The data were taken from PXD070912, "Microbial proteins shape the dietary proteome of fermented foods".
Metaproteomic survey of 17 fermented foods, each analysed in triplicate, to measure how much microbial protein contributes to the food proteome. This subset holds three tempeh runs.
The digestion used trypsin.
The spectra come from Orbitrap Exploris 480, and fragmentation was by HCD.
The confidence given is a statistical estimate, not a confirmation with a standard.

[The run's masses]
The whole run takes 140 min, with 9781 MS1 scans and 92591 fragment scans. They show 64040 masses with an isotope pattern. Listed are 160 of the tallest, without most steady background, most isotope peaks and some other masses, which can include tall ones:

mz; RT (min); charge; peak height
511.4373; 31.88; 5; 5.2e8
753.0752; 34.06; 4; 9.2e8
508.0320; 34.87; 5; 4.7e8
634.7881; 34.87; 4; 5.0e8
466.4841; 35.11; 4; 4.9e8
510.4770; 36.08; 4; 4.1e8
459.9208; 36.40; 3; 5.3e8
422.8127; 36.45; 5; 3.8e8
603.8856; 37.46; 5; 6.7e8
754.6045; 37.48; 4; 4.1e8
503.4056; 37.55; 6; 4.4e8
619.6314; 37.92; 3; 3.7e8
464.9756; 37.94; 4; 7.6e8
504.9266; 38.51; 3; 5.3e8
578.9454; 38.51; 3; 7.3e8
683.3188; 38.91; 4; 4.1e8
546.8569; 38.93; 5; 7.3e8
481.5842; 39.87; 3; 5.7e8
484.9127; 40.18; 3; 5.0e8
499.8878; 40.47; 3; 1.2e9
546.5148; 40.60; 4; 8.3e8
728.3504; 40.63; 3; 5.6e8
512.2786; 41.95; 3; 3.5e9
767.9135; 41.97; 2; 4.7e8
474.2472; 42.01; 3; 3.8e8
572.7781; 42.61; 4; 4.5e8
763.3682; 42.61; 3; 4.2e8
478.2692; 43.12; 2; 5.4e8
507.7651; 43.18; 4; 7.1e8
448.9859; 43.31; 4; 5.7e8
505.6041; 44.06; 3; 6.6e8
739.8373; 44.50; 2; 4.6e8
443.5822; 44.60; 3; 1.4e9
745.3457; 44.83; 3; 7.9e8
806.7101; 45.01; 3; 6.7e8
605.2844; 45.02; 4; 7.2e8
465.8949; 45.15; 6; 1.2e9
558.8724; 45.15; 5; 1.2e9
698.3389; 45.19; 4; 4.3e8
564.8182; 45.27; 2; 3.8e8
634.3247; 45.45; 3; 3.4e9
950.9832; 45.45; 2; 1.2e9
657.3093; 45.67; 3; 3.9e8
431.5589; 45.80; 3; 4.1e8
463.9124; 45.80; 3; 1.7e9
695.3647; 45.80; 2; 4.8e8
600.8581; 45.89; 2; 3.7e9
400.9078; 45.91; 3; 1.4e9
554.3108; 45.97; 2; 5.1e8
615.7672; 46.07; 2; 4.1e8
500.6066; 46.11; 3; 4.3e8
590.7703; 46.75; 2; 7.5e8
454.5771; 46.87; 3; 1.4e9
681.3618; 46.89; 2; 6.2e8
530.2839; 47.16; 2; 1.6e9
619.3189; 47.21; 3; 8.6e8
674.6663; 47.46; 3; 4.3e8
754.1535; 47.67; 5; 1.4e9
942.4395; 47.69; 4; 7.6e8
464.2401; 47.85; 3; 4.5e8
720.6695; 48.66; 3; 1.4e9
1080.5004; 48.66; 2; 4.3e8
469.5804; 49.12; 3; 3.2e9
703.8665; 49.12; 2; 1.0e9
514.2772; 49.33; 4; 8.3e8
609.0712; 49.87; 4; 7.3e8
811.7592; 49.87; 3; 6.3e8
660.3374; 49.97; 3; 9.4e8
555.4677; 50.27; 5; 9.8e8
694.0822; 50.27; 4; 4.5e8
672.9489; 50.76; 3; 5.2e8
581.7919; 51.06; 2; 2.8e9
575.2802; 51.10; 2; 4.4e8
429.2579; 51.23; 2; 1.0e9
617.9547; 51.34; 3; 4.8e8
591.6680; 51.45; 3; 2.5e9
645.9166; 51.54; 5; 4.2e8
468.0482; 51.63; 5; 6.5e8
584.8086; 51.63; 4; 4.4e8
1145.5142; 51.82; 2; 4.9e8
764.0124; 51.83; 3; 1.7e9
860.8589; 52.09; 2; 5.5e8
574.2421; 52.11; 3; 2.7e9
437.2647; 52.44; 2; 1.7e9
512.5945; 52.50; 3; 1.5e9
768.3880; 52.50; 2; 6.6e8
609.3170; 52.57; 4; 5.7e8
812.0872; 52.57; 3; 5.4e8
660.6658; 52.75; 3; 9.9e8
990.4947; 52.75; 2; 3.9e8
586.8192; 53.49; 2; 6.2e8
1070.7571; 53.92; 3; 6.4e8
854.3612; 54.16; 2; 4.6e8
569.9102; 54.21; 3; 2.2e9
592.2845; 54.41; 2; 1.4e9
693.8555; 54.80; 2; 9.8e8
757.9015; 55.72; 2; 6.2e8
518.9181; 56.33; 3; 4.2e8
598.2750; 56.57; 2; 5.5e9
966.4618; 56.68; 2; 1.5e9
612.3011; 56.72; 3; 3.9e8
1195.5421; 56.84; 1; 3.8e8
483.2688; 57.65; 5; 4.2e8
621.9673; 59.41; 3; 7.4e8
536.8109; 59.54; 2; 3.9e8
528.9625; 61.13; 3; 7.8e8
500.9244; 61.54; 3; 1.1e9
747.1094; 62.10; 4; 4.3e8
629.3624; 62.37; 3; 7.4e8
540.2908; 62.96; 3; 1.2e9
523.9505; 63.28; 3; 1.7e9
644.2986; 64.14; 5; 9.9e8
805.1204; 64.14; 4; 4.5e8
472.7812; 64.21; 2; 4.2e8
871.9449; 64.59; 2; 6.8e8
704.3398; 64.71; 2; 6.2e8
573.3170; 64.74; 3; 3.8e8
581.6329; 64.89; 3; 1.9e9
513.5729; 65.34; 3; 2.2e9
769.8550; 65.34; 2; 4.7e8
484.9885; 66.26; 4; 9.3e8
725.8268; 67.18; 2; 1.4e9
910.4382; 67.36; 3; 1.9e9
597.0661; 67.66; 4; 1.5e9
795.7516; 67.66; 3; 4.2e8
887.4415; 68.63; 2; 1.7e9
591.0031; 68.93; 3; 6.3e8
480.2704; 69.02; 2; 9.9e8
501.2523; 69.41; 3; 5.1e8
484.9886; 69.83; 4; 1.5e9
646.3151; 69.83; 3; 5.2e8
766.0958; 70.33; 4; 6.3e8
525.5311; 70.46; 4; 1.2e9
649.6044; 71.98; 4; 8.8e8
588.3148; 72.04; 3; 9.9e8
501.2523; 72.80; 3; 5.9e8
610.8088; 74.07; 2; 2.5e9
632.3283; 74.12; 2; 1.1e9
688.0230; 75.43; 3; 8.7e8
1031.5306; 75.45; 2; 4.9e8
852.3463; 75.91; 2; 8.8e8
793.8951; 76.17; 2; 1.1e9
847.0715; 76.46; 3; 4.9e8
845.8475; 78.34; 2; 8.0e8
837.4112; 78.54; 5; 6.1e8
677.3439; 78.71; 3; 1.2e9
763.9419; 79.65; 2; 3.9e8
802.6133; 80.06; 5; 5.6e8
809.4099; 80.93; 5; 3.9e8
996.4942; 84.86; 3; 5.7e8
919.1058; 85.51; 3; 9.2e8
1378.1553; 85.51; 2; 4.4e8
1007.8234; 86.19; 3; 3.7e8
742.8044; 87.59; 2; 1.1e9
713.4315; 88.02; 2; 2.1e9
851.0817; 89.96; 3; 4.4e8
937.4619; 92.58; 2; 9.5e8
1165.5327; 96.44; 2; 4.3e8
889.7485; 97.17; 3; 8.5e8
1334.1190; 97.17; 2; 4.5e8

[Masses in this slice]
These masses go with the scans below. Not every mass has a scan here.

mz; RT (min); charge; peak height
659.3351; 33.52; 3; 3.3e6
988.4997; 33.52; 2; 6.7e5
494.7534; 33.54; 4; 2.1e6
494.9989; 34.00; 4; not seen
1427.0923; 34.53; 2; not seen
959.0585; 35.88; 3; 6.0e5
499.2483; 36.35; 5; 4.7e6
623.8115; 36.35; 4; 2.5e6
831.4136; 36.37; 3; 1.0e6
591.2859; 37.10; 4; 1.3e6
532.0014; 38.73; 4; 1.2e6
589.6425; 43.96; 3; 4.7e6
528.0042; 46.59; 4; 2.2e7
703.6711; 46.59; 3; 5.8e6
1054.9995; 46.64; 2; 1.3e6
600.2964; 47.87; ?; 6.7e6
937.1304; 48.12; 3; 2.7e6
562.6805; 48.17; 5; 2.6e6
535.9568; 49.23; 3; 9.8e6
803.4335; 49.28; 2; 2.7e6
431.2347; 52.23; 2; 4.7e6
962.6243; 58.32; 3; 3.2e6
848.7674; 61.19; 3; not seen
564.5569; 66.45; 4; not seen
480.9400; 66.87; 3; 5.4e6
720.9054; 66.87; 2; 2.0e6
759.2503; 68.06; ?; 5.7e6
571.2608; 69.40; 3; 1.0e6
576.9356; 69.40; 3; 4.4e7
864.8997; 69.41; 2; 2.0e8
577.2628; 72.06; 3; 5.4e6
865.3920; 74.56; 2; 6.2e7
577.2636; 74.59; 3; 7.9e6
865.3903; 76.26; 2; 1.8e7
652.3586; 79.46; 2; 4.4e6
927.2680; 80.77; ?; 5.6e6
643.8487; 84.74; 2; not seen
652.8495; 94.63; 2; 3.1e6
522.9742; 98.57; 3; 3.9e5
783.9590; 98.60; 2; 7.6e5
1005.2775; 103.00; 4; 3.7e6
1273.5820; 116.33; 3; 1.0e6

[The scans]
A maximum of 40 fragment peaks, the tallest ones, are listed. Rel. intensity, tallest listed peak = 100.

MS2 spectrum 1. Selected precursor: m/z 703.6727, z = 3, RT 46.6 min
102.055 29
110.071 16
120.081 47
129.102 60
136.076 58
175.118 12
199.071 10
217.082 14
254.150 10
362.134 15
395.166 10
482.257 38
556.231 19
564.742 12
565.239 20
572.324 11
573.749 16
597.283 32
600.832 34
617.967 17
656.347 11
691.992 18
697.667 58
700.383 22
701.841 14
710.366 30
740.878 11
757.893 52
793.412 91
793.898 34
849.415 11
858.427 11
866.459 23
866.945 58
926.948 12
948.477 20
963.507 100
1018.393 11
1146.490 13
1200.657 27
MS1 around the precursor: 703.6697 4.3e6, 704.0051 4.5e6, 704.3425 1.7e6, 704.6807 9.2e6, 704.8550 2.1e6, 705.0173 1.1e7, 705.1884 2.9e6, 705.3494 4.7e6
Peaks accounted for:
| m/z | ion |
|---|---|
| 102.06 | a1 |
| 110.07 | H immonium |
| 120.08 | F immonium |
| 175.12 | y1 |
| 254.15 | int(PGV) |
| 395.17 | b3 |
| 482.26 | y9++ |
| 564.74 | b9-H2O++ |
| 565.24 | b9-NH3++ |
| 573.75 | b9++ |
| 597.28 | y5 |
| 617.97 | y16+++ |
| 697.67 | precursor-H2O+++ |
| 710.37 | y6 |
| 793.90 | y14++ |
| 866.46 | y8 |
| 963.51 | y9 |
| 1018.39 | b8 |
| 1146.49 | b9 |
Candidate sequences:
* EQHQHDENKPGVIGSMFR (fairly high, 90%)

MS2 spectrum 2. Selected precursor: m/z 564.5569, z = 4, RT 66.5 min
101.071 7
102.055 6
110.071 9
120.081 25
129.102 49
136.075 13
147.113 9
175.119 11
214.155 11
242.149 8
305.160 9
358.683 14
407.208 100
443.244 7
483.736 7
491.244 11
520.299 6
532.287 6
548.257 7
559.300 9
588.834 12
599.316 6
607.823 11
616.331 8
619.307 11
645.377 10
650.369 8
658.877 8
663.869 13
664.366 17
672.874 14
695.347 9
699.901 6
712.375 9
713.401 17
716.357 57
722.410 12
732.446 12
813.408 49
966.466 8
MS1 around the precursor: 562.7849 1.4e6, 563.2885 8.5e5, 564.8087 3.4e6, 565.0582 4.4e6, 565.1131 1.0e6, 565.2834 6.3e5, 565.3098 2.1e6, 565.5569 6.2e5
Peaks accounted for: -
Candidate sequences: no confident match

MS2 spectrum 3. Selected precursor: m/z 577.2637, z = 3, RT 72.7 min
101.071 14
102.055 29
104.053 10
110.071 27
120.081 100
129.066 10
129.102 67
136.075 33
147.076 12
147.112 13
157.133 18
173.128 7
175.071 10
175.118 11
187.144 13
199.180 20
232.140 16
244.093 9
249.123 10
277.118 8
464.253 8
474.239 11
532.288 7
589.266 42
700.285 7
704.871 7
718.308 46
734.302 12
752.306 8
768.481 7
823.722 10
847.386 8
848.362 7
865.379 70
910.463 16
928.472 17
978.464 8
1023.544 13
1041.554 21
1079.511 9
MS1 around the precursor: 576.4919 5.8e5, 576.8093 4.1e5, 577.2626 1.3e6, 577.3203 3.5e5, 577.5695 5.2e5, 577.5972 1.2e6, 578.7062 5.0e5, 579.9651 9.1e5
Peaks accounted for:
| m/z | ion |
|---|---|
| 101.07 | Q immonium |
| 102.06 | E immonium |
| 120.08 | F immonium |
| 147.08 | a2 |
| 175.07 | b2 |
| 175.12 | y1 |
| 232.14 | y2 |
| 244.09 | int(N[Deamidated]Q) |
| 249.12 | int(FE-CO) |
| 277.12 | int(FE) |
| 474.24 | y4 |
| 589.27 | y5 |
| 718.31 | y6 |
| 734.30 | b7-H2O |
| 847.39 | b8-H2O |
| 865.38 | y7 |
| 978.46 | y8 |
| 1079.51 | y9 |
Candidate sequences:
* SSNSFQTLFEN[Deamidated]QNGR (medium, 75%)
* SSNSFQTLFENQN[Deamidated]GR (very low, 20%)
The site of the modification is ambiguous.

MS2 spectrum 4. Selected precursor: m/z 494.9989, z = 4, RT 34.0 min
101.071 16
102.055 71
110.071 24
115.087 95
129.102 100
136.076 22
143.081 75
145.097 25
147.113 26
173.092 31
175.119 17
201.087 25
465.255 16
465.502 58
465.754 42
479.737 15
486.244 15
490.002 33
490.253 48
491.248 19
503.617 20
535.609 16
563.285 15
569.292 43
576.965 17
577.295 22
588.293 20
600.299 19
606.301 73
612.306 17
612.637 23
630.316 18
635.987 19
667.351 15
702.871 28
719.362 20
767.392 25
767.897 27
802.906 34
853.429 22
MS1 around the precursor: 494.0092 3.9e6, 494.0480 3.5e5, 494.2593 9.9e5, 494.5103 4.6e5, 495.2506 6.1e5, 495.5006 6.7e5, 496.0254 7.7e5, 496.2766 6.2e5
Peaks accounted for:
| m/z | ion |
|---|---|
| 102.06 | E immonium |
| 115.09 | a2 |
| 129.10 | y1-H2O |
| 143.08 | b2 |
| 145.10 | y3++ |
| 147.11 | y1 |
| 535.61 | y16+++ |
| 569.29 | y17+++ |
| 612.31 | y18+++ |
| 612.64 | y18+++ 13C |
| 635.99 | y19+++ |
| 667.35 | y13++ |
| 702.87 | y14++ |
| 719.36 | y7 |
| 767.39 | y15++ |
| 767.90 | y15++ 13C |
| 802.91 | y16++ |
| 853.43 | y17++ |
Candidate sequences:
* AAETAEAAKN[Deamidated]KTAETAEAAK (medium, 80%)

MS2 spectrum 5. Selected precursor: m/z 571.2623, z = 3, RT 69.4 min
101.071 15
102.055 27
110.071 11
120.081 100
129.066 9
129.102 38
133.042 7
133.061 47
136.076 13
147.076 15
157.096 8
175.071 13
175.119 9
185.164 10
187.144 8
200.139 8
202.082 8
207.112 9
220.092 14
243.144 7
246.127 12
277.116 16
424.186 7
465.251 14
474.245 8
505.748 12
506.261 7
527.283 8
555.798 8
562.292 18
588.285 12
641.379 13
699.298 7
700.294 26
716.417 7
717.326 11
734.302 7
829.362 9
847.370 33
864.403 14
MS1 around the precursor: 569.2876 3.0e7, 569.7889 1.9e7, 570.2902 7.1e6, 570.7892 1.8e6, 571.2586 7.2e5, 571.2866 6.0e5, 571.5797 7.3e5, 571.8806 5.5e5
Peaks accounted for: -
Candidate sequences: none found

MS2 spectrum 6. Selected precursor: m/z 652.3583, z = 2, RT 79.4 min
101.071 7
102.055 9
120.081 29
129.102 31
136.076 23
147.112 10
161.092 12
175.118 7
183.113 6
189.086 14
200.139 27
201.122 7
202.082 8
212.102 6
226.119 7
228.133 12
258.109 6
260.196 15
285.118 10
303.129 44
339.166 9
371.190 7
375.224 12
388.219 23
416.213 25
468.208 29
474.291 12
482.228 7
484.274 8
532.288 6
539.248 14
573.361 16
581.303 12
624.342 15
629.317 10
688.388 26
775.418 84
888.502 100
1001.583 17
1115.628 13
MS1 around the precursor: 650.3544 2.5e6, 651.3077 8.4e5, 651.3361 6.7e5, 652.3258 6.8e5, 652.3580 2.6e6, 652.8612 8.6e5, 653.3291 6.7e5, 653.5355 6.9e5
Peaks accounted for:
| m/z | ion |
|---|---|
| 129.10 | y1-H2O |
| 147.11 | y1 |
| 161.09 | a2 |
| 183.11 | int(LS-H2O) |
| 189.09 | b2 |
| 200.14 | int(NI-CO) |
| 201.12 | int(LS) |
| 202.08 | int(SN) |
| 228.13 | int(NI) |
| 260.20 | y2 |
| 285.12 | b3-H2O |
| 303.13 | b3 |
| 375.22 | y3 |
| 388.22 | a4 |
| 416.21 | b4 |
| 474.29 | y4 |
| 573.36 | y5 |
| 688.39 | y6 |
| 775.42 | y7 |
| 888.50 | y8 |
| 1001.58 | y9 |
| 1115.63 | y10 |
Candidate sequences:
* TSNILSDVVDLK (high, 99%)

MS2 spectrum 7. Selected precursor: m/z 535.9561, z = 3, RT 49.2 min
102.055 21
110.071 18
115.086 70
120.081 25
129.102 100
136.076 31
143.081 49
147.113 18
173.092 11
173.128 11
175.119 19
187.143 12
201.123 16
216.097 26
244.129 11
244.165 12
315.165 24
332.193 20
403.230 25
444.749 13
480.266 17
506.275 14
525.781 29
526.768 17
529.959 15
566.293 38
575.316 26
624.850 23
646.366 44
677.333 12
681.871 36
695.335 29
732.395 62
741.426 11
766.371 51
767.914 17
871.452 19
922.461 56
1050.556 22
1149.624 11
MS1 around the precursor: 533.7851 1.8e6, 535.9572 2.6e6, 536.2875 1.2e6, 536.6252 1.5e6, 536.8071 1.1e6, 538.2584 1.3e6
Peaks accounted for:
| m/z | ion |
|---|---|
| 102.06 | E immonium |
| 115.09 | a2 |
| 129.10 | y1-H2O |
| 136.08 | Y immonium |
| 143.08 | b2 |
| 147.11 | y1 |
| 173.09 | int(AT) |
| 216.10 | int(TN) |
| 244.13 | b3 |
| 315.17 | y3-NH3 |
| 332.19 | y3 |
| 403.23 | y4 |
| 525.78 | y10++ |
| 529.96 | precursor-H2O+++ |
| 566.29 | y5 |
| 575.32 | y11++ |
| 624.85 | y12++ |
| 681.87 | y13++ |
| 695.34 | y6 |
| 732.40 | y14++ |
| 741.43 | b8 |
| 766.37 | y7 |
| 767.91 | y15++ |
| 922.46 | y9 |
| 1050.56 | y10 |
| 1149.62 | y11 |
Candidate sequences:
* AATNVVKGVAEYAGQK (high, 99%)

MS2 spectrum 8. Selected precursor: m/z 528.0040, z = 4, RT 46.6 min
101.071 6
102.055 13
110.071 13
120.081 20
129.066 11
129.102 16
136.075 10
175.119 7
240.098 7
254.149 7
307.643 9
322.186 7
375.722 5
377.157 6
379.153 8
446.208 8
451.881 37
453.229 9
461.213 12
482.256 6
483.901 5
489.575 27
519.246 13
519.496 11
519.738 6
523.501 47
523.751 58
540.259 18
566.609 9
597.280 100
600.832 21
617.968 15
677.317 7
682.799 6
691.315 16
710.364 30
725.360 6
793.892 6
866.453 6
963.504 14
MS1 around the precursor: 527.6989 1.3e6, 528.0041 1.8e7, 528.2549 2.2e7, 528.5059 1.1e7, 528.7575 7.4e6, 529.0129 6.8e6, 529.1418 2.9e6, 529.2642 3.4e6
Same neutral mass as scan 1, at another charge and at about the same time. Shared peaks include that scan's y1, y5, y6, y8, y9, y9++, y14++ and y16+++.
Peaks accounted for:
| m/z | ion |
|---|---|
| 101.07 | Q immonium |
| 102.06 | a1 |
| 110.07 | H immonium |
| 120.08 | F immonium |
| 175.12 | y1 |
| 240.10 | b2-H2O |
| 254.15 | int(PGV) |
| 322.19 | y2 |
| 377.16 | b3-H2O |
| 379.15 | b6-H2O++ |
| 453.23 | y3 |
| 482.26 | y9++ |
| 523.50 | precursor-H2O++++ |
| 523.75 | precursor-NH3++++ |
| 540.26 | y4 |
| 597.28 | y5 |
| 617.97 | y16+++ |
| 691.32 | b12-H2O++ |
| 710.36 | y6 |
| 725.36 | y13++ |
| 793.89 | y14++ |
| 866.45 | y8 |
| 963.50 | y9 |
Candidate sequences:
* EQHQHDENKPGVIGSMFR (high, 99%)

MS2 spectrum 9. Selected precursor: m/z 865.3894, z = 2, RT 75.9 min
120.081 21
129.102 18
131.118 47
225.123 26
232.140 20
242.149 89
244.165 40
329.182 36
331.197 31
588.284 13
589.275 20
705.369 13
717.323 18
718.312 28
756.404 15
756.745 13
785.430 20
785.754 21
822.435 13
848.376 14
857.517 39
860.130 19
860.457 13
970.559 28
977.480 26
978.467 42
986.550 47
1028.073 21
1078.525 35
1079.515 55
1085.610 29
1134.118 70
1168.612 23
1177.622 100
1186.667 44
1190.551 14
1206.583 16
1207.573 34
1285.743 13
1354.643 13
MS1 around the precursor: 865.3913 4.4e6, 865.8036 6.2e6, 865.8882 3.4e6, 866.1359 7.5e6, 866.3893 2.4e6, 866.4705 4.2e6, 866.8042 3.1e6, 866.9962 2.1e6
Peaks accounted for:
| m/z | ion |
|---|---|
| 120.08 | F immonium |
| 232.14 | y2 |
| 589.28 | y5 |
| 718.31 | y6 |
| 848.38 | b8-NH3 |
| 978.47 | y8 |
| 1079.52 | y9 |
| 1190.55 | y10-NH3 |
| 1207.57 | y10 |
| 1354.64 | y11 |
Candidate sequences:
* SSNSFQTLFENQN[Deamidated]GR (medium, 65%)
* SSNSFQ[Deamidated]TLFENQNGR (very low, 10%)
* SSNSFQTLFEN[Deamidated]QNGR (very low, 10%)
The site of the modification is ambiguous.

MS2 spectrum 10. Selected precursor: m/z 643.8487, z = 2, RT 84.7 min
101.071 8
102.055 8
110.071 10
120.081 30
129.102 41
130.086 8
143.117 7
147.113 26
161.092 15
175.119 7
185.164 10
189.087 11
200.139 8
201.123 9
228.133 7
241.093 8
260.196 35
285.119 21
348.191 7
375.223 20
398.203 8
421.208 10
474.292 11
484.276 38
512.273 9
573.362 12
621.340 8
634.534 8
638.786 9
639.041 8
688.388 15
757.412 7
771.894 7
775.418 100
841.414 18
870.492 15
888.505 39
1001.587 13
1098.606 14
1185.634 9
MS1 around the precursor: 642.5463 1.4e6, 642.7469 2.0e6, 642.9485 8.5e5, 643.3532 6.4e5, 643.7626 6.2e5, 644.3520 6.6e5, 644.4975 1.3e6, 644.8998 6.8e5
Relative to scan 6, the neutral mass is about 17.02 Da lighter. The peaks in common include that scan's y2, y3, y4, y5, y6, y7, y8 and y9. Moved by the same mass: scan 6's y10 to 1098.61.
Peaks accounted for:
| m/z | ion |
|---|---|
| 129.10 | y1-H2O |
| 130.09 | y1-NH3 |
| 147.11 | y1 |
| 161.09 | a2 |
| 189.09 | b2 |
| 201.12 | int(LS) |
| 260.20 | y2 |
| 375.22 | y3 |
| 474.29 | y4 |
| 484.28 | a5 |
| 512.27 | b5 |
| 573.36 | y5 |
| 688.39 | y6 |
| 757.41 | y7-H2O |
| 775.42 | y7 |
| 870.49 | y8-H2O |
| 888.51 | y8 |
| 1001.59 | y9 |
| 1098.61 | y10 |
| 1185.63 | y11 |
Candidate sequences:
* TSN[Ammonia-loss]ILSDVVDLK (medium, 80%)

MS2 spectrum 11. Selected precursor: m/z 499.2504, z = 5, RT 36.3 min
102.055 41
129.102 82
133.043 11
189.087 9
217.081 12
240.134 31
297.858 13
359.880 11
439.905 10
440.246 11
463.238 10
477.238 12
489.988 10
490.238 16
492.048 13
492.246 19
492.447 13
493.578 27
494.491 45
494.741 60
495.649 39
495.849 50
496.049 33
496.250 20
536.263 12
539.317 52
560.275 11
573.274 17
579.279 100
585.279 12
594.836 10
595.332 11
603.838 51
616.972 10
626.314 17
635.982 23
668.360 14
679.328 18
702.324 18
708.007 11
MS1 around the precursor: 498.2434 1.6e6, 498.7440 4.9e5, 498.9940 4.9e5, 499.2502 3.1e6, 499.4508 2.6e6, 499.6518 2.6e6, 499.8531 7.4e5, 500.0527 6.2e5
Peaks accounted for:
| m/z | ion |
|---|---|
| 102.06 | a1 |
| 129.10 | y1-H2O |
| 240.13 | b2-H2O |
| 440.25 | b4-H2O |
| 495.65 | precursor-H2O^5 |
| 495.85 | precursor-NH3^5 |
| 496.05 | precursor-NH3^5 13C |
| 496.25 | precursor-NH3^5 13C2 |
| 560.28 | y14+++ |
| 579.28 | y15+++ |
| 616.97 | y16+++ |
| 626.31 | b6-H2O |
| 635.98 | y17+++ |
| 679.33 | y6 |
| 702.32 | y12++ |
| 708.01 | y19+++ |
Candidate sequences:
* EKLSEGLGFKHDQESKESTTNK (fairly high, 90%)

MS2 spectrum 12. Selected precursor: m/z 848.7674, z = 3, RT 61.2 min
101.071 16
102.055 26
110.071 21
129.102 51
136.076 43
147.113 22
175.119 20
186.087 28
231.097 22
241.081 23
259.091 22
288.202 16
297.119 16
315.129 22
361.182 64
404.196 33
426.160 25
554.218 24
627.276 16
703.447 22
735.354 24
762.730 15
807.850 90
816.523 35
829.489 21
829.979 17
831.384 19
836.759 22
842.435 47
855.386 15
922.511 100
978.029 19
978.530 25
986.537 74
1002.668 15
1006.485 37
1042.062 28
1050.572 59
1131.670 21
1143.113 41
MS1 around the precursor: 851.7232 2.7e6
Peaks accounted for:
| m/z | ion |
|---|---|
| 101.07 | Q immonium |
| 102.06 | a1 |
| 129.10 | y1-H2O |
| 147.11 | y1 |
| 186.09 | int(GQ) |
| 231.10 | a2 |
| 241.08 | b2-H2O |
| 259.09 | b2 |
| 297.12 | int(EGQ-H2O) |
| 315.13 | int(EGQ) |
| 426.16 | b4-H2O |
| 554.22 | b5-H2O |
| 703.45 | y6 |
| 816.52 | y7 |
| 829.49 | y14++ |
| 842.44 | precursor-H2O+++ |
| 855.39 | b15-H2O++ |
| 922.51 | y16++ |
| 978.03 | y17-NH3++ |
| 978.53 | y17-NH3++ 13C |
| 986.54 | y17++ |
| 1042.06 | y18-NH3++ |
| 1050.57 | y18++ |
| 1131.67 | y10 |
| 1143.11 | y20++ |
Candidate sequences:
* EEGQQQGEERLQESVIVEISKK as its M+1 isotope (fairly high, 90%)

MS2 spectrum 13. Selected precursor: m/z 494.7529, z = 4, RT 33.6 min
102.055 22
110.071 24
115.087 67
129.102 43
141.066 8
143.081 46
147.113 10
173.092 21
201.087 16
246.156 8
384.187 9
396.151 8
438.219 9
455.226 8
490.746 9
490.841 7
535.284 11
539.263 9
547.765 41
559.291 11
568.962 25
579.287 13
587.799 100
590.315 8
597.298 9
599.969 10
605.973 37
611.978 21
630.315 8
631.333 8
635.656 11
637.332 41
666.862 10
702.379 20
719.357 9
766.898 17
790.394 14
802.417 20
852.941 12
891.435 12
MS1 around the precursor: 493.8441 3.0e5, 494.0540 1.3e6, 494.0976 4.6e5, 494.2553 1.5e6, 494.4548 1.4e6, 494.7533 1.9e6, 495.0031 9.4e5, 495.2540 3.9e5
Peaks accounted for:
| m/z | ion |
|---|---|
| 102.06 | E immonium |
| 115.09 | a2 |
| 129.10 | y1-H2O |
| 143.08 | b2 |
| 147.11 | y1 |
| 173.09 | int(TA) |
| 201.09 | int(AE) |
| 535.28 | y16+++ |
| 568.96 | y17+++ |
| 590.32 | y6 |
| 611.98 | y18+++ |
| 635.66 | y19+++ |
| 666.86 | y13++ |
| 702.38 | y14++ |
| 719.36 | y7 |
| 766.90 | y15++ |
| 790.39 | y8 |
| 802.42 | y16++ |
| 852.94 | y17++ |
| 891.44 | y9 |
Candidate sequences:
* AAETAEAAKNKTAETAEAAK (high, 99%)

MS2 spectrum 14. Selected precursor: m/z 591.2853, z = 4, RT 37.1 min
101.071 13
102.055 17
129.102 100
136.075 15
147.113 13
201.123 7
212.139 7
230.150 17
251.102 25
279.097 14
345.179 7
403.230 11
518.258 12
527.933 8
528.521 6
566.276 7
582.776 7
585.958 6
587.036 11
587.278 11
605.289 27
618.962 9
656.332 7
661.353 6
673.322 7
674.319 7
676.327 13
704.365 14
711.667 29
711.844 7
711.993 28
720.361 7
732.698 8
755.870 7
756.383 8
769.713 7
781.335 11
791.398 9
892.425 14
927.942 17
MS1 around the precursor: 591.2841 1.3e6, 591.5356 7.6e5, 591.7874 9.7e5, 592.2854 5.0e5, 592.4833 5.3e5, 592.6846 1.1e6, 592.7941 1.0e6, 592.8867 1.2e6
Peaks accounted for:
| m/z | ion |
|---|---|
| 101.07 | Q immonium |
| 129.10 | y1-H2O |
| 136.08 | Y immonium |
| 147.11 | y1 |
| 212.14 | b2-H2O |
| 230.15 | b2 |
| 251.10 | int(DY-CO) |
| 279.10 | int(DY) |
| 345.18 | b3 |
| 403.23 | y4 |
| 518.26 | y5 |
| 527.93 | y15+++ |
| 566.28 | y16+++ |
| 587.28 | y6-H2O |
| 605.29 | y6 |
| 618.96 | y18+++ |
| 656.33 | y12++ |
| 673.32 | y19+++ |
| 676.33 | y7 |
| 711.67 | y20+++ |
| 711.84 | y13-NH3++ |
| 720.36 | y13++ |
| 755.87 | y14++ |
| 781.34 | b7 |
| 791.40 | y15++ |
| 892.43 | y17++ |
| 927.94 | y18++ |
Candidate sequences:
* TKDYASDAAQKTKDYASDGAQK (high, 99%)

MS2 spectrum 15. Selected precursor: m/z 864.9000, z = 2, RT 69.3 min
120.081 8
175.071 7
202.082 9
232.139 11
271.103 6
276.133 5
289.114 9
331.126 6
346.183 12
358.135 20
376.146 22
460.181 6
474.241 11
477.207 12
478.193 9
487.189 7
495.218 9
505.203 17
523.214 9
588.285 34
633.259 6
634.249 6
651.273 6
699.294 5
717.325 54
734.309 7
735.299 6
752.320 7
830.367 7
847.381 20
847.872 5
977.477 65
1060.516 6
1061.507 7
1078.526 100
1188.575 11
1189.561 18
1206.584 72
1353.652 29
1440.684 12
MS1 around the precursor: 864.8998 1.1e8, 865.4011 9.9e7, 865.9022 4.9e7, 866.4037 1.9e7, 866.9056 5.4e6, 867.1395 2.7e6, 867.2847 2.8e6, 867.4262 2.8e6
Peaks accounted for:
| m/z | ion |
|---|---|
| 120.08 | F immonium |
| 175.07 | b2 |
| 202.08 | int(SN) |
| 232.14 | y2 |
| 271.10 | b3-H2O |
| 276.13 | int(FQ) |
| 289.11 | b3 |
| 346.18 | y3 |
| 358.14 | b4-H2O |
| 376.15 | b4 |
| 474.24 | y4 |
| 477.21 | int(NSFQ) |
| 495.22 | a5 |
| 505.20 | b5-H2O |
| 523.21 | b5 |
| 588.29 | y5 |
| 633.26 | b6-H2O |
| 634.25 | b6-NH3 |
| 651.27 | b6 |
| 717.33 | y6 |
| 734.31 | b7-H2O |
| 735.30 | b7-NH3 |
| 752.32 | b7 |
| 977.48 | y8 |
| 1060.52 | y9-H2O |
| 1061.51 | y9-NH3 |
| 1078.53 | y9 |
| 1188.58 | y10-H2O |
| 1189.56 | y10-NH3 |
| 1206.58 | y10 |
| 1353.65 | y11 |
| 1440.68 | y12 |
Candidate sequences:
* SSNSFQTLFENQNGR (high, 99%)

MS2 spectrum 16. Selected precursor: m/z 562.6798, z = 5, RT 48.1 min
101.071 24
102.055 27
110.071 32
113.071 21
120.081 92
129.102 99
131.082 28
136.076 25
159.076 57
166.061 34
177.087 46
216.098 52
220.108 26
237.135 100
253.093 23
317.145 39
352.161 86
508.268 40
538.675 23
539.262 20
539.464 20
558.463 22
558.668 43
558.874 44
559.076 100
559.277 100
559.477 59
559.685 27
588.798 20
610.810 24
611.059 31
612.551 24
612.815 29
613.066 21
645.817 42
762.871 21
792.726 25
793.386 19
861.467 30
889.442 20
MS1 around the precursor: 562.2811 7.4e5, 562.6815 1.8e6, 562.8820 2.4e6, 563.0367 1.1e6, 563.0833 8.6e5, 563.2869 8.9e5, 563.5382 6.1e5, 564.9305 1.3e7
Peaks accounted for:
| m/z | ion |
|---|---|
| 101.07 | Q immonium |
| 102.06 | E immonium |
| 110.07 | H immonium |
| 120.08 | F immonium |
| 159.08 | y2-H2O |
| 177.09 | y2 |
| 216.10 | y3-H2O |
| 237.14 | b2 |
| 253.09 | int(HD) |
| 317.15 | y4-H2O |
| 352.16 | b3 |
| 508.27 | b11++ |
| 559.08 | precursor-H2O^5 |
| 559.28 | precursor-NH3^5 |
| 559.48 | precursor-NH3^5 13C |
| 792.73 | b24+++ |
Candidate sequences:
* VHDPAGKGGPVFGAGKDEDKQDLGVTGTG (low, 60%)

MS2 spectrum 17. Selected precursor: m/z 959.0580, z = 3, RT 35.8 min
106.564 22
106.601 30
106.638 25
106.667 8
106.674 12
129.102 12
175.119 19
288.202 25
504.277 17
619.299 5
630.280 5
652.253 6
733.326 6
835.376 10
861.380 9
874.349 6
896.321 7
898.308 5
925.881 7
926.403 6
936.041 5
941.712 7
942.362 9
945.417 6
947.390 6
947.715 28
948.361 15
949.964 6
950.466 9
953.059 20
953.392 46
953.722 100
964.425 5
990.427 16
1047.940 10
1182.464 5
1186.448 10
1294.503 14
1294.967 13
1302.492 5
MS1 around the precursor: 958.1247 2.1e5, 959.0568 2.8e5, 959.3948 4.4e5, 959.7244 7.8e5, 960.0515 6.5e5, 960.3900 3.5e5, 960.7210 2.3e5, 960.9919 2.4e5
Peaks accounted for:
| m/z | ion |
|---|---|
| 175.12 | y1 |
| 288.20 | y2 |
| 504.28 | y4 |
| 619.30 | y5 |
| 652.25 | b5 |
| 733.33 | y12++ |
| 835.38 | y7 |
| 861.38 | y14++ |
| 896.32 | b7 |
| 947.39 | y8-NH3 |
| 953.06 | precursor-H2O+++ |
| 953.39 | precursor-NH3+++ |
| 953.72 | precursor-NH3+++ 13C |
| 964.43 | y8 |
| 990.43 | y16++ |
| 1047.94 | y17++ |
| 1186.45 | b19++ |
| 1294.50 | b21++ |
Candidate sequences:
* KQEEDEDEEQQRESEESEDSELR, carrying a sodium ion in place of a proton (+21.982 Da) at an undetermined site (fairly high, 90%)

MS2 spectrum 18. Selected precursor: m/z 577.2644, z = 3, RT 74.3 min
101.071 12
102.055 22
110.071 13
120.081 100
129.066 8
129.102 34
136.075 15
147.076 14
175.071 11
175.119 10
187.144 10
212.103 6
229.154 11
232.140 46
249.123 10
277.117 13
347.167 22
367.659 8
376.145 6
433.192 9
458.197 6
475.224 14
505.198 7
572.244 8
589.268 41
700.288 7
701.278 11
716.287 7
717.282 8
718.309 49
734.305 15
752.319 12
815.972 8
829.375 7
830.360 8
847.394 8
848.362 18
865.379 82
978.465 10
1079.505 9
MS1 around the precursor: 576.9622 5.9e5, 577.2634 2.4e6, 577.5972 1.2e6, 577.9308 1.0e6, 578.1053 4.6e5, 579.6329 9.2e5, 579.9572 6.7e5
Compared with scan 15, this peptide measures about 0.99 Da heavier. Recurring here: scan 15's b2, b4, b7 and y2. Moved by the same mass: that scan's y3 to 347.17, y4 to 475.22, y5 to 589.27, y6 to 718.31, y8 to 978.47.
Peaks accounted for:
| m/z | ion |
|---|---|
| 101.07 | Q immonium |
| 102.06 | E immonium |
| 120.08 | F immonium |
| 147.08 | a2 |
| 175.07 | b2 |
| 175.12 | y1 |
| 232.14 | y2 |
| 249.12 | int(FE-CO) |
| 277.12 | int(FE) |
| 347.17 | y3 |
| 376.15 | b4 |
| 433.19 | y7++ |
| 458.20 | y4-NH3 |
| 475.22 | y4 |
| 572.24 | y5-NH3 |
| 589.27 | y5 |
| 701.28 | y6-NH3 |
| 718.31 | y6 |
| 734.31 | b7-H2O |
| 752.32 | b7 |
| 847.39 | b8-H2O |
| 865.38 | y7 |
| 978.47 | y8 |
| 1079.51 | y9 |
Candidate sequences:
* SSNSFQTLFENQN[Deamidated]GR (high, 99%)

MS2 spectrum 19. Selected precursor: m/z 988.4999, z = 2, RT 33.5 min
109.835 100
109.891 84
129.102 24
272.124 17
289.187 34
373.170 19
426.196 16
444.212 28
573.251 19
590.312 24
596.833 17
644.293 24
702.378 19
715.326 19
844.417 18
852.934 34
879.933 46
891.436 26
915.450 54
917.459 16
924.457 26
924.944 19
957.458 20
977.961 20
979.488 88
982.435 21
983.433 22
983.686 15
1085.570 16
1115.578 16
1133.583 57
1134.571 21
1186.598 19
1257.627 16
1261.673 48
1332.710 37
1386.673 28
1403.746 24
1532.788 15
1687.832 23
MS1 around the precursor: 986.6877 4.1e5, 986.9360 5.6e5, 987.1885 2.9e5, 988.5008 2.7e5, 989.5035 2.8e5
Same neutral mass as scan 13, at another charge and at about the same time. Shared peaks include scan 13's y6, y9, y14++ and y17++.
Peaks accounted for:
| m/z | ion |
|---|---|
| 129.10 | y1-H2O |
| 272.12 | b3 |
| 289.19 | y3 |
| 373.17 | b4 |
| 426.20 | b5-H2O |
| 444.21 | b5 |
| 573.25 | b6 |
| 590.31 | y6 |
| 644.29 | b7 |
| 702.38 | y14++ |
| 715.33 | b8 |
| 844.42 | b17++ |
| 852.93 | y17++ |
| 879.93 | b18++ |
| 891.44 | y9 |
| 915.45 | b19++ |
| 917.46 | y18++ |
| 957.46 | b10 |
| 979.49 | precursor-H2O++ |
| 1085.57 | b11 |
| 1115.58 | y11-H2O |
| 1133.58 | y11 |
| 1186.60 | b12 |
| 1257.63 | b13 |
| 1261.67 | y12 |
| 1332.71 | y13 |
| 1386.67 | b14 |
| 1403.75 | y14 |
| 1532.79 | y15 |
| 1687.83 | b17 |
Candidate sequences:
* AAETAEAAKNKTAETAEAAK (high, 99%)

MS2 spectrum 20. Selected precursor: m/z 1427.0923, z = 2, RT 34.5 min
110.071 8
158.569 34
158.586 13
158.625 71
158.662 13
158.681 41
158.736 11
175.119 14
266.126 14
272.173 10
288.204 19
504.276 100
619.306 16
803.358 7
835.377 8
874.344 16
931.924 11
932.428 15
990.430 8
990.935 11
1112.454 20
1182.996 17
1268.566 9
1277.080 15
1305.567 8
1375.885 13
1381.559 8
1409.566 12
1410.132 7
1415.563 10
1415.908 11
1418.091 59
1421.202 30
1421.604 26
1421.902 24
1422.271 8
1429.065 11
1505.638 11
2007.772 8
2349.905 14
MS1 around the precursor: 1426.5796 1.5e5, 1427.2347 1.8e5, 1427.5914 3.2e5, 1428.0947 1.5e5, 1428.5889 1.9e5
Against scan 17, the neutral mass is about 21.98 Da lighter. The peaks in common include scan 17's y1, y2, y4, y5, y7 and y16++. Shifted by that mass: scan 17's b7 to 874.34.
Peaks accounted for:
| m/z | ion |
|---|---|
| 175.12 | y1 |
| 288.20 | y2 |
| 504.28 | y4 |
| 619.31 | y5 |
| 835.38 | y7 |
| 874.34 | b7 |
| 990.43 | y16++ |
| 990.94 | y16++ 13C |
| 1112.45 | y18++ |
| 1418.09 | precursor-H2O++ |
| 2349.91 | b19 |
Candidate sequences:
* KQEEDEDEEQQRESEESEDSELR (fairly high, 90%)

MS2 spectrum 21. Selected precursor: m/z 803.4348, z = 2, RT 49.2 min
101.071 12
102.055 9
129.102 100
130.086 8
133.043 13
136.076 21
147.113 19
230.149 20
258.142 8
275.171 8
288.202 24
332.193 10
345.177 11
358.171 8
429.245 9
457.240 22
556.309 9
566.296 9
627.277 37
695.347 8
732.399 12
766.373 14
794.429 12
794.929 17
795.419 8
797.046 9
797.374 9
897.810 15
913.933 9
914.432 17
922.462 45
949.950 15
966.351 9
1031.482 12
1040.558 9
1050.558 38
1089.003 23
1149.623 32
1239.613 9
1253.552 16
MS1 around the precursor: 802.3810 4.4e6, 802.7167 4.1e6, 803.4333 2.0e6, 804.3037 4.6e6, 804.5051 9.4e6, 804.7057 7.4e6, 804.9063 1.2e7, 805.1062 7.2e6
Same neutral mass as scan 7, in a different charge state and at about the same time. Shared peaks include scan 7's y1, y3, y5, y7, y9, y10, y11 and y14++.
Peaks accounted for:
| m/z | ion |
|---|---|
| 101.07 | Q immonium |
| 102.06 | E immonium |
| 129.10 | y1-H2O |
| 130.09 | y1-NH3 |
| 136.08 | Y immonium |
| 147.11 | y1 |
| 258.14 | y2-NH3 |
| 275.17 | y2 |
| 332.19 | y3 |
| 358.17 | b4 |
| 429.25 | a5 |
| 457.24 | b5 |
| 556.31 | b6 |
| 566.30 | y5 |
| 732.40 | y14++ |
| 766.37 | y7 |
| 794.43 | precursor-H2O++ |
| 794.93 | precursor-H2O++ 13C |
| 922.46 | y9 |
| 1050.56 | y10 |
| 1149.62 | y11 |
Candidate sequences:
* AATNVVKGVAEYAGQK (high, 99%)

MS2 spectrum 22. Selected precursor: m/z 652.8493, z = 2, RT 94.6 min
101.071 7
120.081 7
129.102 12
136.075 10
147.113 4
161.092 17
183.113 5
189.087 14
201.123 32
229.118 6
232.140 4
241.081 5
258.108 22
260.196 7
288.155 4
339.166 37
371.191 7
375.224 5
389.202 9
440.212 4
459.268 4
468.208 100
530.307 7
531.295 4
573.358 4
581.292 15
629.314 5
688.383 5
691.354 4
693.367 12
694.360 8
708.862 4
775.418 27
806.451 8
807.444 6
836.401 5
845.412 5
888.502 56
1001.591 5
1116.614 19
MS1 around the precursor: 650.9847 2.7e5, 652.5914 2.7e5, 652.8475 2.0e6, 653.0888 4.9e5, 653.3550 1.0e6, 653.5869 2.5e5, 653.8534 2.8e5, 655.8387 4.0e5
Against scan 6, this peptide measures about 0.98 Da heavier. Recurring here: scan 6's y1, y2, y3, y5, y6, y7, y8 and y9. Moved by the same mass: scan 6's y10 to 1116.61.
Peaks accounted for:
| m/z | ion |
|---|---|
| 129.10 | y1-H2O |
| 147.11 | y1 |
| 161.09 | a2 |
| 189.09 | b2 |
| 260.20 | y2 |
| 375.22 | y3 |
| 573.36 | y5 |
| 688.38 | y6 |
| 775.42 | y7 |
| 888.50 | y8 |
| 1001.59 | y9 |
| 1116.61 | y10 |
Candidate sequences:
* TSN[Deamidated]ILSDVVDLK (high, 99%)

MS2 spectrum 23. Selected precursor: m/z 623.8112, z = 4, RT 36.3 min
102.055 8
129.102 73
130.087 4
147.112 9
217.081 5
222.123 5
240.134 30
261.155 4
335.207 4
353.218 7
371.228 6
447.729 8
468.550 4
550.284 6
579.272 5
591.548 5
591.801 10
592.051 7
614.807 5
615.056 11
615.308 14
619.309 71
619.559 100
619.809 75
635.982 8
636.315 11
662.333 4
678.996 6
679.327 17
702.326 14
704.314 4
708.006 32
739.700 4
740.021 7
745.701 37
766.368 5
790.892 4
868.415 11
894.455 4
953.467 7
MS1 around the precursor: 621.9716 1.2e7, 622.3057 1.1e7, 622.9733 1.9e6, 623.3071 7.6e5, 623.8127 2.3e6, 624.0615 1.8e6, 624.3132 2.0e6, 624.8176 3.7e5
The same neutral mass as scan 11, in a different charge state and at about the same time. The peaks in common include scan 11's y6, y12++, y15+++, y17+++ and y19+++.
Peaks accounted for:
| m/z | ion |
|---|---|
| 102.06 | a1 |
| 129.10 | y1-H2O |
| 130.09 | y1-NH3 |
| 147.11 | y1 |
| 217.08 | int(SE) |
| 240.13 | b2-H2O |
| 261.16 | y2 |
| 353.22 | b3-H2O |
| 371.23 | b3 |
| 447.73 | y8++ |
| 468.55 | y12+++ |
| 550.28 | y5 |
| 579.27 | y15+++ |
| 591.55 | y21++++ |
| 591.80 | y21++++ 13C |
| 592.05 | y21++++ 13C2 |
| 619.31 | precursor-H2O++++ |
| 619.56 | precursor-NH3++++ |
| 619.81 | precursor-NH3++++ 13C |
| 635.98 | y17+++ |
| 636.32 | y17+++ 13C |
| 662.33 | b12-H2O++ |
| 679.00 | y18+++ |
| 679.33 | y6 |
| 702.33 | y12++ |
| 708.01 | y19+++ |
| 745.70 | y20+++ |
| 766.37 | y13++ |
| 790.89 | b14-H2O++ |
| 868.42 | y15++ |
| 894.46 | y8 |
| 953.47 | y17++ |
Candidate sequences:
* EKLSEGLGFKHDQESKESTTNK (high, 99%)

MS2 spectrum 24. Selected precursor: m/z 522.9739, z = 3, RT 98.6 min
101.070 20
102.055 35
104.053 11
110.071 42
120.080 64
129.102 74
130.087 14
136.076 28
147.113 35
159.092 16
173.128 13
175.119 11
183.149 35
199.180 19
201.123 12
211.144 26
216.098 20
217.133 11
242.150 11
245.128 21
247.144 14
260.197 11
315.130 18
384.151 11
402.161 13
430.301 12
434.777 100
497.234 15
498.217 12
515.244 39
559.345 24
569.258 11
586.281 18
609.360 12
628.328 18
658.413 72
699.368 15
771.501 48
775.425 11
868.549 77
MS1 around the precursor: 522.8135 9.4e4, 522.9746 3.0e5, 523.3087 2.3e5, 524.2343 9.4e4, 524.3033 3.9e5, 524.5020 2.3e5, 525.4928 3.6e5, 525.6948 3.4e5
Peaks accounted for:
| m/z | ion |
|---|---|
| 102.06 | E immonium |
| 129.10 | y1-H2O |
| 130.09 | y1-NH3 |
| 147.11 | y1 |
| 173.13 | a2 |
| 183.15 | int(PL-CO) |
| 201.12 | b2 |
| 211.14 | int(PL) |
| 260.20 | y2 |
| 315.13 | int(NEA) |
| 402.16 | int(SNEA) |
| 430.30 | y4 |
| 434.78 | y8++ |
| 497.23 | b5-H2O |
| 498.22 | b5-NH3 |
| 515.24 | b5 |
| 559.35 | y5 |
| 609.36 | int(PLVEVA) |
| 628.33 | b6 |
| 658.41 | y6 |
| 699.37 | b7 |
| 771.50 | y7 |
| 868.55 | y8 |
Candidate sequences:
* LSNEALAPLVEVALK (high, 99%)

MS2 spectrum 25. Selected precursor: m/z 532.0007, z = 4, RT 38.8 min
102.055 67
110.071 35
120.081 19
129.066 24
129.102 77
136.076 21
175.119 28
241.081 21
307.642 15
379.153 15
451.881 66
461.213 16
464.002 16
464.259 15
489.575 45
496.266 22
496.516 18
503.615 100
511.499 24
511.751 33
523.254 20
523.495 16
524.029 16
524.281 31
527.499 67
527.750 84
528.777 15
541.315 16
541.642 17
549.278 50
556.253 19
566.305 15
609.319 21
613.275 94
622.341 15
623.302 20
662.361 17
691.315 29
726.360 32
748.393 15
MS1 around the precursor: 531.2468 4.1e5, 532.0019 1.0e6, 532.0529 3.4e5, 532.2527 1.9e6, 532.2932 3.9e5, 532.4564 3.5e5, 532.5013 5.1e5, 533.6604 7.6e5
Compared with scan 1, the neutral mass is about 15.98 Da heavier. Shared peaks include scan 1's y1. Moved by the same mass, divided by the ion's charge: that scan's y5 to 613.28, y6 to 726.36, y16+++ to 623.30.
Peaks accounted for:
| m/z | ion |
|---|---|
| 102.06 | a1 |
| 110.07 | H immonium |
| 120.08 | F immonium |
| 175.12 | y1 |
| 241.08 | b2-NH3 |
| 379.15 | b6-H2O++ |
| 527.50 | precursor-H2O++++ |
| 527.75 | precursor-NH3++++ |
| 549.28 | y5-CH4SO |
| 556.25 | y4 |
| 613.28 | y5 |
| 623.30 | y16+++ |
| 662.36 | y6-CH4SO |
| 691.32 | b12-H2O++ |
| 726.36 | y6 |
Candidate sequences:
* EQHQHDENKPGVIGSM[Oxidation]FR (fairly high, 90%)

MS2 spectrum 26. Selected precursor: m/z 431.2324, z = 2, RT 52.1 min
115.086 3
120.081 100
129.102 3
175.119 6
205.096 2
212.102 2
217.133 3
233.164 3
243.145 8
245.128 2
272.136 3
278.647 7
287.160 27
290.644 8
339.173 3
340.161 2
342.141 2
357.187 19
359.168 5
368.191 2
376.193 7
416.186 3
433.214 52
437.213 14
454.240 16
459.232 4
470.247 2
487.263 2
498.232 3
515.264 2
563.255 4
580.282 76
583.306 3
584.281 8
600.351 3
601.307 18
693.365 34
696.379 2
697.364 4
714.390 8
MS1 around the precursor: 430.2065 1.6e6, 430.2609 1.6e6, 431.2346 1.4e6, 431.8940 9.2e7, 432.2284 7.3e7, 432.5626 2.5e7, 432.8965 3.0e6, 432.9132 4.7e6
Peaks accounted for:
| m/z | ion |
|---|---|
| 120.08 | F immonium |
| 175.12 | y1 |
| 212.10 | int(NP) |
| 233.16 | a2 |
| 243.15 | b2-H2O |
| 272.14 | y2-NH3 |
| 357.19 | b3-H2O |
| 454.24 | b4-H2O |
| 487.26 | y4 |
| 583.31 | y5-H2O |
| 584.28 | y5-NH3 |
| 601.31 | y5 |
| 696.38 | y6-H2O |
| 697.36 | y6-NH3 |
| 714.39 | y6 |
Candidate sequences:
* FLNPTNR (fairly high, 85%)
Probable co-eluting peptide: NKNPFLFGSNR/3 at m/z 431.89, with y3 376.19, y4 433.21, y5 580.28, y6 693.37

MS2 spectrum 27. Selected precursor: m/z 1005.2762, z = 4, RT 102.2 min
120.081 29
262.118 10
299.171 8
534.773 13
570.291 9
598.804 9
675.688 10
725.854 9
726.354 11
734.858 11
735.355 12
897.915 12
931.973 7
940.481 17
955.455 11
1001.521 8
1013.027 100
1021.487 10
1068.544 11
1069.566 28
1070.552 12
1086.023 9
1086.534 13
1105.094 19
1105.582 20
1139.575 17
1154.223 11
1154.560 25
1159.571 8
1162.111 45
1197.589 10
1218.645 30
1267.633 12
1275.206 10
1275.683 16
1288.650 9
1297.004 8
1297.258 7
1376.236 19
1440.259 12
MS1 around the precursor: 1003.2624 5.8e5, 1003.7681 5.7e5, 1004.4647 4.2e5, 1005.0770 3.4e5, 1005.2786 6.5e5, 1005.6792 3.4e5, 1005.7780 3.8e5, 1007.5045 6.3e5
Peaks accounted for:
| m/z | ion |
|---|---|
| 120.08 | F immonium |
| 262.12 | int(FN) |
| 299.17 | int(NLA) |
| 534.77 | b10++ |
| 570.29 | b11++ |
| 598.80 | b12++ |
| 675.69 | y17+++ |
| 725.85 | b15-H2O++ |
| 726.35 | b15-H2O++ 13C |
| 734.86 | b15++ |
| 735.36 | b15++ 13C |
| 931.97 | b19-NH3++ |
| 940.48 | b19++ |
| 955.46 | b9 |
| 1013.03 | y17++ |
| 1068.54 | b10 |
| 1069.57 | y18++ |
| 1105.09 | y19++ |
| 1139.58 | b11 |
| 1162.11 | y20++ |
| 1218.65 | y21++ |
| 1267.63 | b13 |
Candidate sequences:
* TNDRPSIGNLAGANSLLNALPEEVIQHTFNLKSQQAR as its M+1 isotope (fairly high, 85%)

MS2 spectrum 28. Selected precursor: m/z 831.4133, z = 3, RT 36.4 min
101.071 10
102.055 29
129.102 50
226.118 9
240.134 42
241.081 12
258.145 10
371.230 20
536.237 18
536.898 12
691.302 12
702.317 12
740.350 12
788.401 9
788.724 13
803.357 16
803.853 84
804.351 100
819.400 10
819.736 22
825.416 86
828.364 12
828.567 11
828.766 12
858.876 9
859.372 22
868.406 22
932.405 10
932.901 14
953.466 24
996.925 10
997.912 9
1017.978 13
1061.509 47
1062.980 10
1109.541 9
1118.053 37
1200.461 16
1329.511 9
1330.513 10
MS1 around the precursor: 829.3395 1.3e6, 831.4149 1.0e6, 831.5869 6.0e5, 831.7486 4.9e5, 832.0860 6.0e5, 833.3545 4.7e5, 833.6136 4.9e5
Same neutral mass as scan 23, at another charge and at about the same time. The peaks in common include scan 23's b3, y12++, y15++ and y17++.
Peaks accounted for:
| m/z | ion |
|---|---|
| 101.07 | Q immonium |
| 102.06 | a1 |
| 129.10 | y1-H2O |
| 240.13 | b2-H2O |
| 258.15 | b2 |
| 371.23 | b3 |
| 702.32 | y12++ |
| 788.40 | y21+++ |
| 825.42 | precursor-H2O+++ |
| 868.41 | y15++ |
| 953.47 | y17++ |
| 1017.98 | y18++ |
| 1061.51 | y19++ |
| 1109.54 | y20-NH3++ |
| 1118.05 | y20++ |
Candidate sequences:
* EKLSEGLGFKHDQESKESTTNK (fairly high, 90%)

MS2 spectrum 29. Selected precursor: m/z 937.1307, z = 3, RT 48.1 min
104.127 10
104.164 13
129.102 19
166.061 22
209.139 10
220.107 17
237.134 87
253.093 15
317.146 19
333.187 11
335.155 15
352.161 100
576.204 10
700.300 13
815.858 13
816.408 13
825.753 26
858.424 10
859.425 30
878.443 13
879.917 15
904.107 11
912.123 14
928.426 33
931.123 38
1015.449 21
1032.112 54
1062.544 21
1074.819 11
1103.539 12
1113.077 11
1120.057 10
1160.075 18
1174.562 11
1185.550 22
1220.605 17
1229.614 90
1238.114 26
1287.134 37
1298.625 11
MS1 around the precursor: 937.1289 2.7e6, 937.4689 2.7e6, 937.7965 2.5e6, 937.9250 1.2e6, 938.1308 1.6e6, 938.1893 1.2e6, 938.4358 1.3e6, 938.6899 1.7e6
Peaks accounted for:
| m/z | ion |
|---|---|
| 209.14 | a2 |
| 237.13 | b2 |
| 253.09 | int(HD) |
| 317.15 | y4-H2O |
| 335.16 | y4 |
| 352.16 | b3 |
| 858.42 | y27+++ |
| 904.11 | y28+++ |
| 931.12 | precursor-H2O+++ |
| 1103.54 | b22++ |
| 1160.08 | b23++ |
| 1220.61 | y26-H2O++ |
| 1229.61 | y26++ |
| 1238.11 | b25++ |
| 1287.13 | y27++ |
Candidate sequences:
* VHDPAGKGGPVFGAGKDEDKQDLGVTGTG (low, 60%)

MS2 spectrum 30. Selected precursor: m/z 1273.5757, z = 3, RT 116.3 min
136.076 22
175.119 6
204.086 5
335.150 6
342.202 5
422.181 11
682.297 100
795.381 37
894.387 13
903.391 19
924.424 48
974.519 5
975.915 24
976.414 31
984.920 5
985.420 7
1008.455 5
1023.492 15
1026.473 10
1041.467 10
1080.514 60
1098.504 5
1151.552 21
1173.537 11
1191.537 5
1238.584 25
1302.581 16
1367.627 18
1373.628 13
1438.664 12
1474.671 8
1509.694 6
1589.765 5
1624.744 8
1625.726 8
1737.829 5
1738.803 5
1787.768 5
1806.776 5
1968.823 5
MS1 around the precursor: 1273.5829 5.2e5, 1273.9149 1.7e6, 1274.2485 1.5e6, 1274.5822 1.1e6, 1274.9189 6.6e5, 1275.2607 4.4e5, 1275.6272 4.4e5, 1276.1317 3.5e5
Peaks accounted for:
| m/z | ion |
|---|---|
| 136.08 | Y immonium |
| 175.12 | y1 |
| 335.15 | y2 |
| 342.20 | int(ILD) |
| 422.18 | y3 |
| 682.30 | y5 |
| 795.38 | y6 |
| 924.42 | y7 |
| 1008.46 | b10-H2O |
| 1023.49 | y8 |
| 1026.47 | b10 |
| 1080.51 | y9 |
| 1151.55 | y10 |
| 1173.54 | b11 |
| 1238.58 | y11 |
| 1302.58 | b12 |
| 1367.63 | y12 |
| 1373.63 | b13 |
| 1438.66 | y13 |
| 1474.67 | b14 |
| 1509.69 | y14 |
| 1787.77 | b17-H2O |
| 1968.82 | b18 |
Candidate sequences:
* LIGPDGTENEFEATDDTYILDAAESAGVELPYSC[Carbamidomethyl]R (high, 99%)

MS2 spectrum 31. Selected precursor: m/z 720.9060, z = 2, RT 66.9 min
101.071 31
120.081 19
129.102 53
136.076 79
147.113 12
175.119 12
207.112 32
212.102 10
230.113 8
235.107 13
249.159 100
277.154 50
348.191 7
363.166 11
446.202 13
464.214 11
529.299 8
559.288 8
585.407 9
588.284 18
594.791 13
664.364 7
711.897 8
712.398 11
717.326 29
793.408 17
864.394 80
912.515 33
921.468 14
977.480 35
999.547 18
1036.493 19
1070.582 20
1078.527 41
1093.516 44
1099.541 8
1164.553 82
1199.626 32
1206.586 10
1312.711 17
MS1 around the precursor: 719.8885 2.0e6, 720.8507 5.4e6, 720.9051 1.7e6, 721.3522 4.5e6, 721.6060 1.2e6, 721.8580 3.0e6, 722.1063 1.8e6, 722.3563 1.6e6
Peaks accounted for:
| m/z | ion |
|---|---|
| 175.12 | y1 |
| 529.30 | b5 |
| 585.41 | y5 |
| 711.90 | precursor-H2O++ |
| 712.40 | precursor-NH3++ |
| 912.52 | y8 |
| 999.55 | y9 |
| 1070.58 | y10 |
| 1199.63 | y11 |
| 1312.71 | y12 |
Candidate sequences:
* KLEASPDDIALLR (high, 99%)

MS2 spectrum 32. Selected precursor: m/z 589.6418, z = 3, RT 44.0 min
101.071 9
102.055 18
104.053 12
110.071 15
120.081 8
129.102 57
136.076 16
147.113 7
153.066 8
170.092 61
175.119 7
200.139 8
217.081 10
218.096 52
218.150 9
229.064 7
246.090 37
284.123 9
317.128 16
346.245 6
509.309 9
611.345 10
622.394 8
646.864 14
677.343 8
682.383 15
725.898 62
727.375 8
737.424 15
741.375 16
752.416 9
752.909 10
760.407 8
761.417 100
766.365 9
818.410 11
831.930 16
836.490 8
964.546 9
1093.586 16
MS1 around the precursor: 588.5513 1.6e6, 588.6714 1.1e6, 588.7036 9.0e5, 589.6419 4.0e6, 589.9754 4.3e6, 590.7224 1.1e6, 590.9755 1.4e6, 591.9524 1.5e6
Peaks accounted for:
| m/z | ion |
|---|---|
| 101.07 | Q immonium |
| 102.06 | E immonium |
| 104.05 | M immonium |
| 129.10 | y1-H2O |
| 136.08 | Y immonium |
| 147.11 | y1 |
| 200.14 | y2-H2O |
| 218.10 | a2 |
| 218.15 | y2 |
| 229.06 | b2-NH3 |
| 246.09 | b2 |
| 317.13 | b3 |
| 346.25 | y3 |
| 509.31 | y4 |
| 611.35 | y10++ |
| 622.39 | y5 |
| 646.86 | y11++ |
| 682.38 | y12++ |
| 725.90 | y13++ |
| 737.42 | y6 |
| 752.42 | y14-H2O++ |
| 752.91 | y14-NH3++ |
| 761.42 | y14++ |
| 836.49 | y7 |
| 964.55 | y8 |
| 1093.59 | y9 |
Candidate sequences:
* NMASAAKEQVDIYKAK (high, 99%)

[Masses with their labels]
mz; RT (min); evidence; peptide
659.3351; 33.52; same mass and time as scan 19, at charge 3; AAETAEAAKNKTAETAEAAK
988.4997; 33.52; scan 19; AAETAEAAKNKTAETAEAAK
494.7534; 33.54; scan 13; AAETAEAAKNKTAETAEAAK
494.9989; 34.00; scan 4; AAETAEAAKN[Deamidated]KTAETAEAAK (uncertain)
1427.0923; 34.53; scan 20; KQEEDEDEEQQRESEESEDSELR
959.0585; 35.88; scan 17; KQEEDEDEEQQRESEESEDSELR, carrying a sodium ion in place of a proton (+21.982 Da) at an undetermined site
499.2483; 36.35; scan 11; EKLSEGLGFKHDQESKESTTNK
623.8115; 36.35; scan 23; EKLSEGLGFKHDQESKESTTNK
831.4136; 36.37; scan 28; EKLSEGLGFKHDQESKESTTNK
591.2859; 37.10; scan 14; TKDYASDAAQKTKDYASDGAQK
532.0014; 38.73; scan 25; EQHQHDENKPGVIGSM[Oxidation]FR
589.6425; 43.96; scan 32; NMASAAKEQVDIYKAK
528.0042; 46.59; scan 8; EQHQHDENKPGVIGSMFR
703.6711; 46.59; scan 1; EQHQHDENKPGVIGSMFR
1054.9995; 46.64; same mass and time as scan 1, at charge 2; EQHQHDENKPGVIGSMFR
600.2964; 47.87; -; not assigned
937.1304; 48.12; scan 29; VHDPAGKGGPVFGAGKDEDKQDLGVTGTG (uncertain)
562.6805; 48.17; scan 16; VHDPAGKGGPVFGAGKDEDKQDLGVTGTG (uncertain)
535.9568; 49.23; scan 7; AATNVVKGVAEYAGQK
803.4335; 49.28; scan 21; AATNVVKGVAEYAGQK
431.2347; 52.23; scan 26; FLNPTNR
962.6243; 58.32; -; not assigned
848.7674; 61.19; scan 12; EEGQQQGEERLQESVIVEISKK as its M+1 isotope
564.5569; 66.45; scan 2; not assigned
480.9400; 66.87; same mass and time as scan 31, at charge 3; KLEASPDDIALLR
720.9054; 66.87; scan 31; KLEASPDDIALLR
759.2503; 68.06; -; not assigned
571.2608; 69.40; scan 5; not assigned
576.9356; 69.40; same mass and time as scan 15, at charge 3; SSNSFQTLFENQNGR
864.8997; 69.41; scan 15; SSNSFQTLFENQNGR
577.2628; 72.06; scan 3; SSNSFQTLFEN[Deamidated]QNGR (site uncertain)
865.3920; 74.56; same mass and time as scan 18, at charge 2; SSNSFQTLFENQN[Deamidated]GR
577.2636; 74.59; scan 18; SSNSFQTLFENQN[Deamidated]GR
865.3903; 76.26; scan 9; SSNSFQTLFENQN[Deamidated]GR (site uncertain)
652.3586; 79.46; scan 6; TSNILSDVVDLK
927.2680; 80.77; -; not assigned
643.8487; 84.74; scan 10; TSN[Ammonia-loss]ILSDVVDLK (uncertain)
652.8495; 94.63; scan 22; TSN[Deamidated]ILSDVVDLK
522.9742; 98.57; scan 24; LSNEALAPLVEVALK
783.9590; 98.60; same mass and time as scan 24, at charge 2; LSNEALAPLVEVALK
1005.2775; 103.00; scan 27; TNDRPSIGNLAGANSLLNALPEEVIQHTFNLKSQQAR as its M+1 isotope
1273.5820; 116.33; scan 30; LIGPDGTENEFEATDDTYILDAAESAGVELPYSC[Carbamidomethyl]R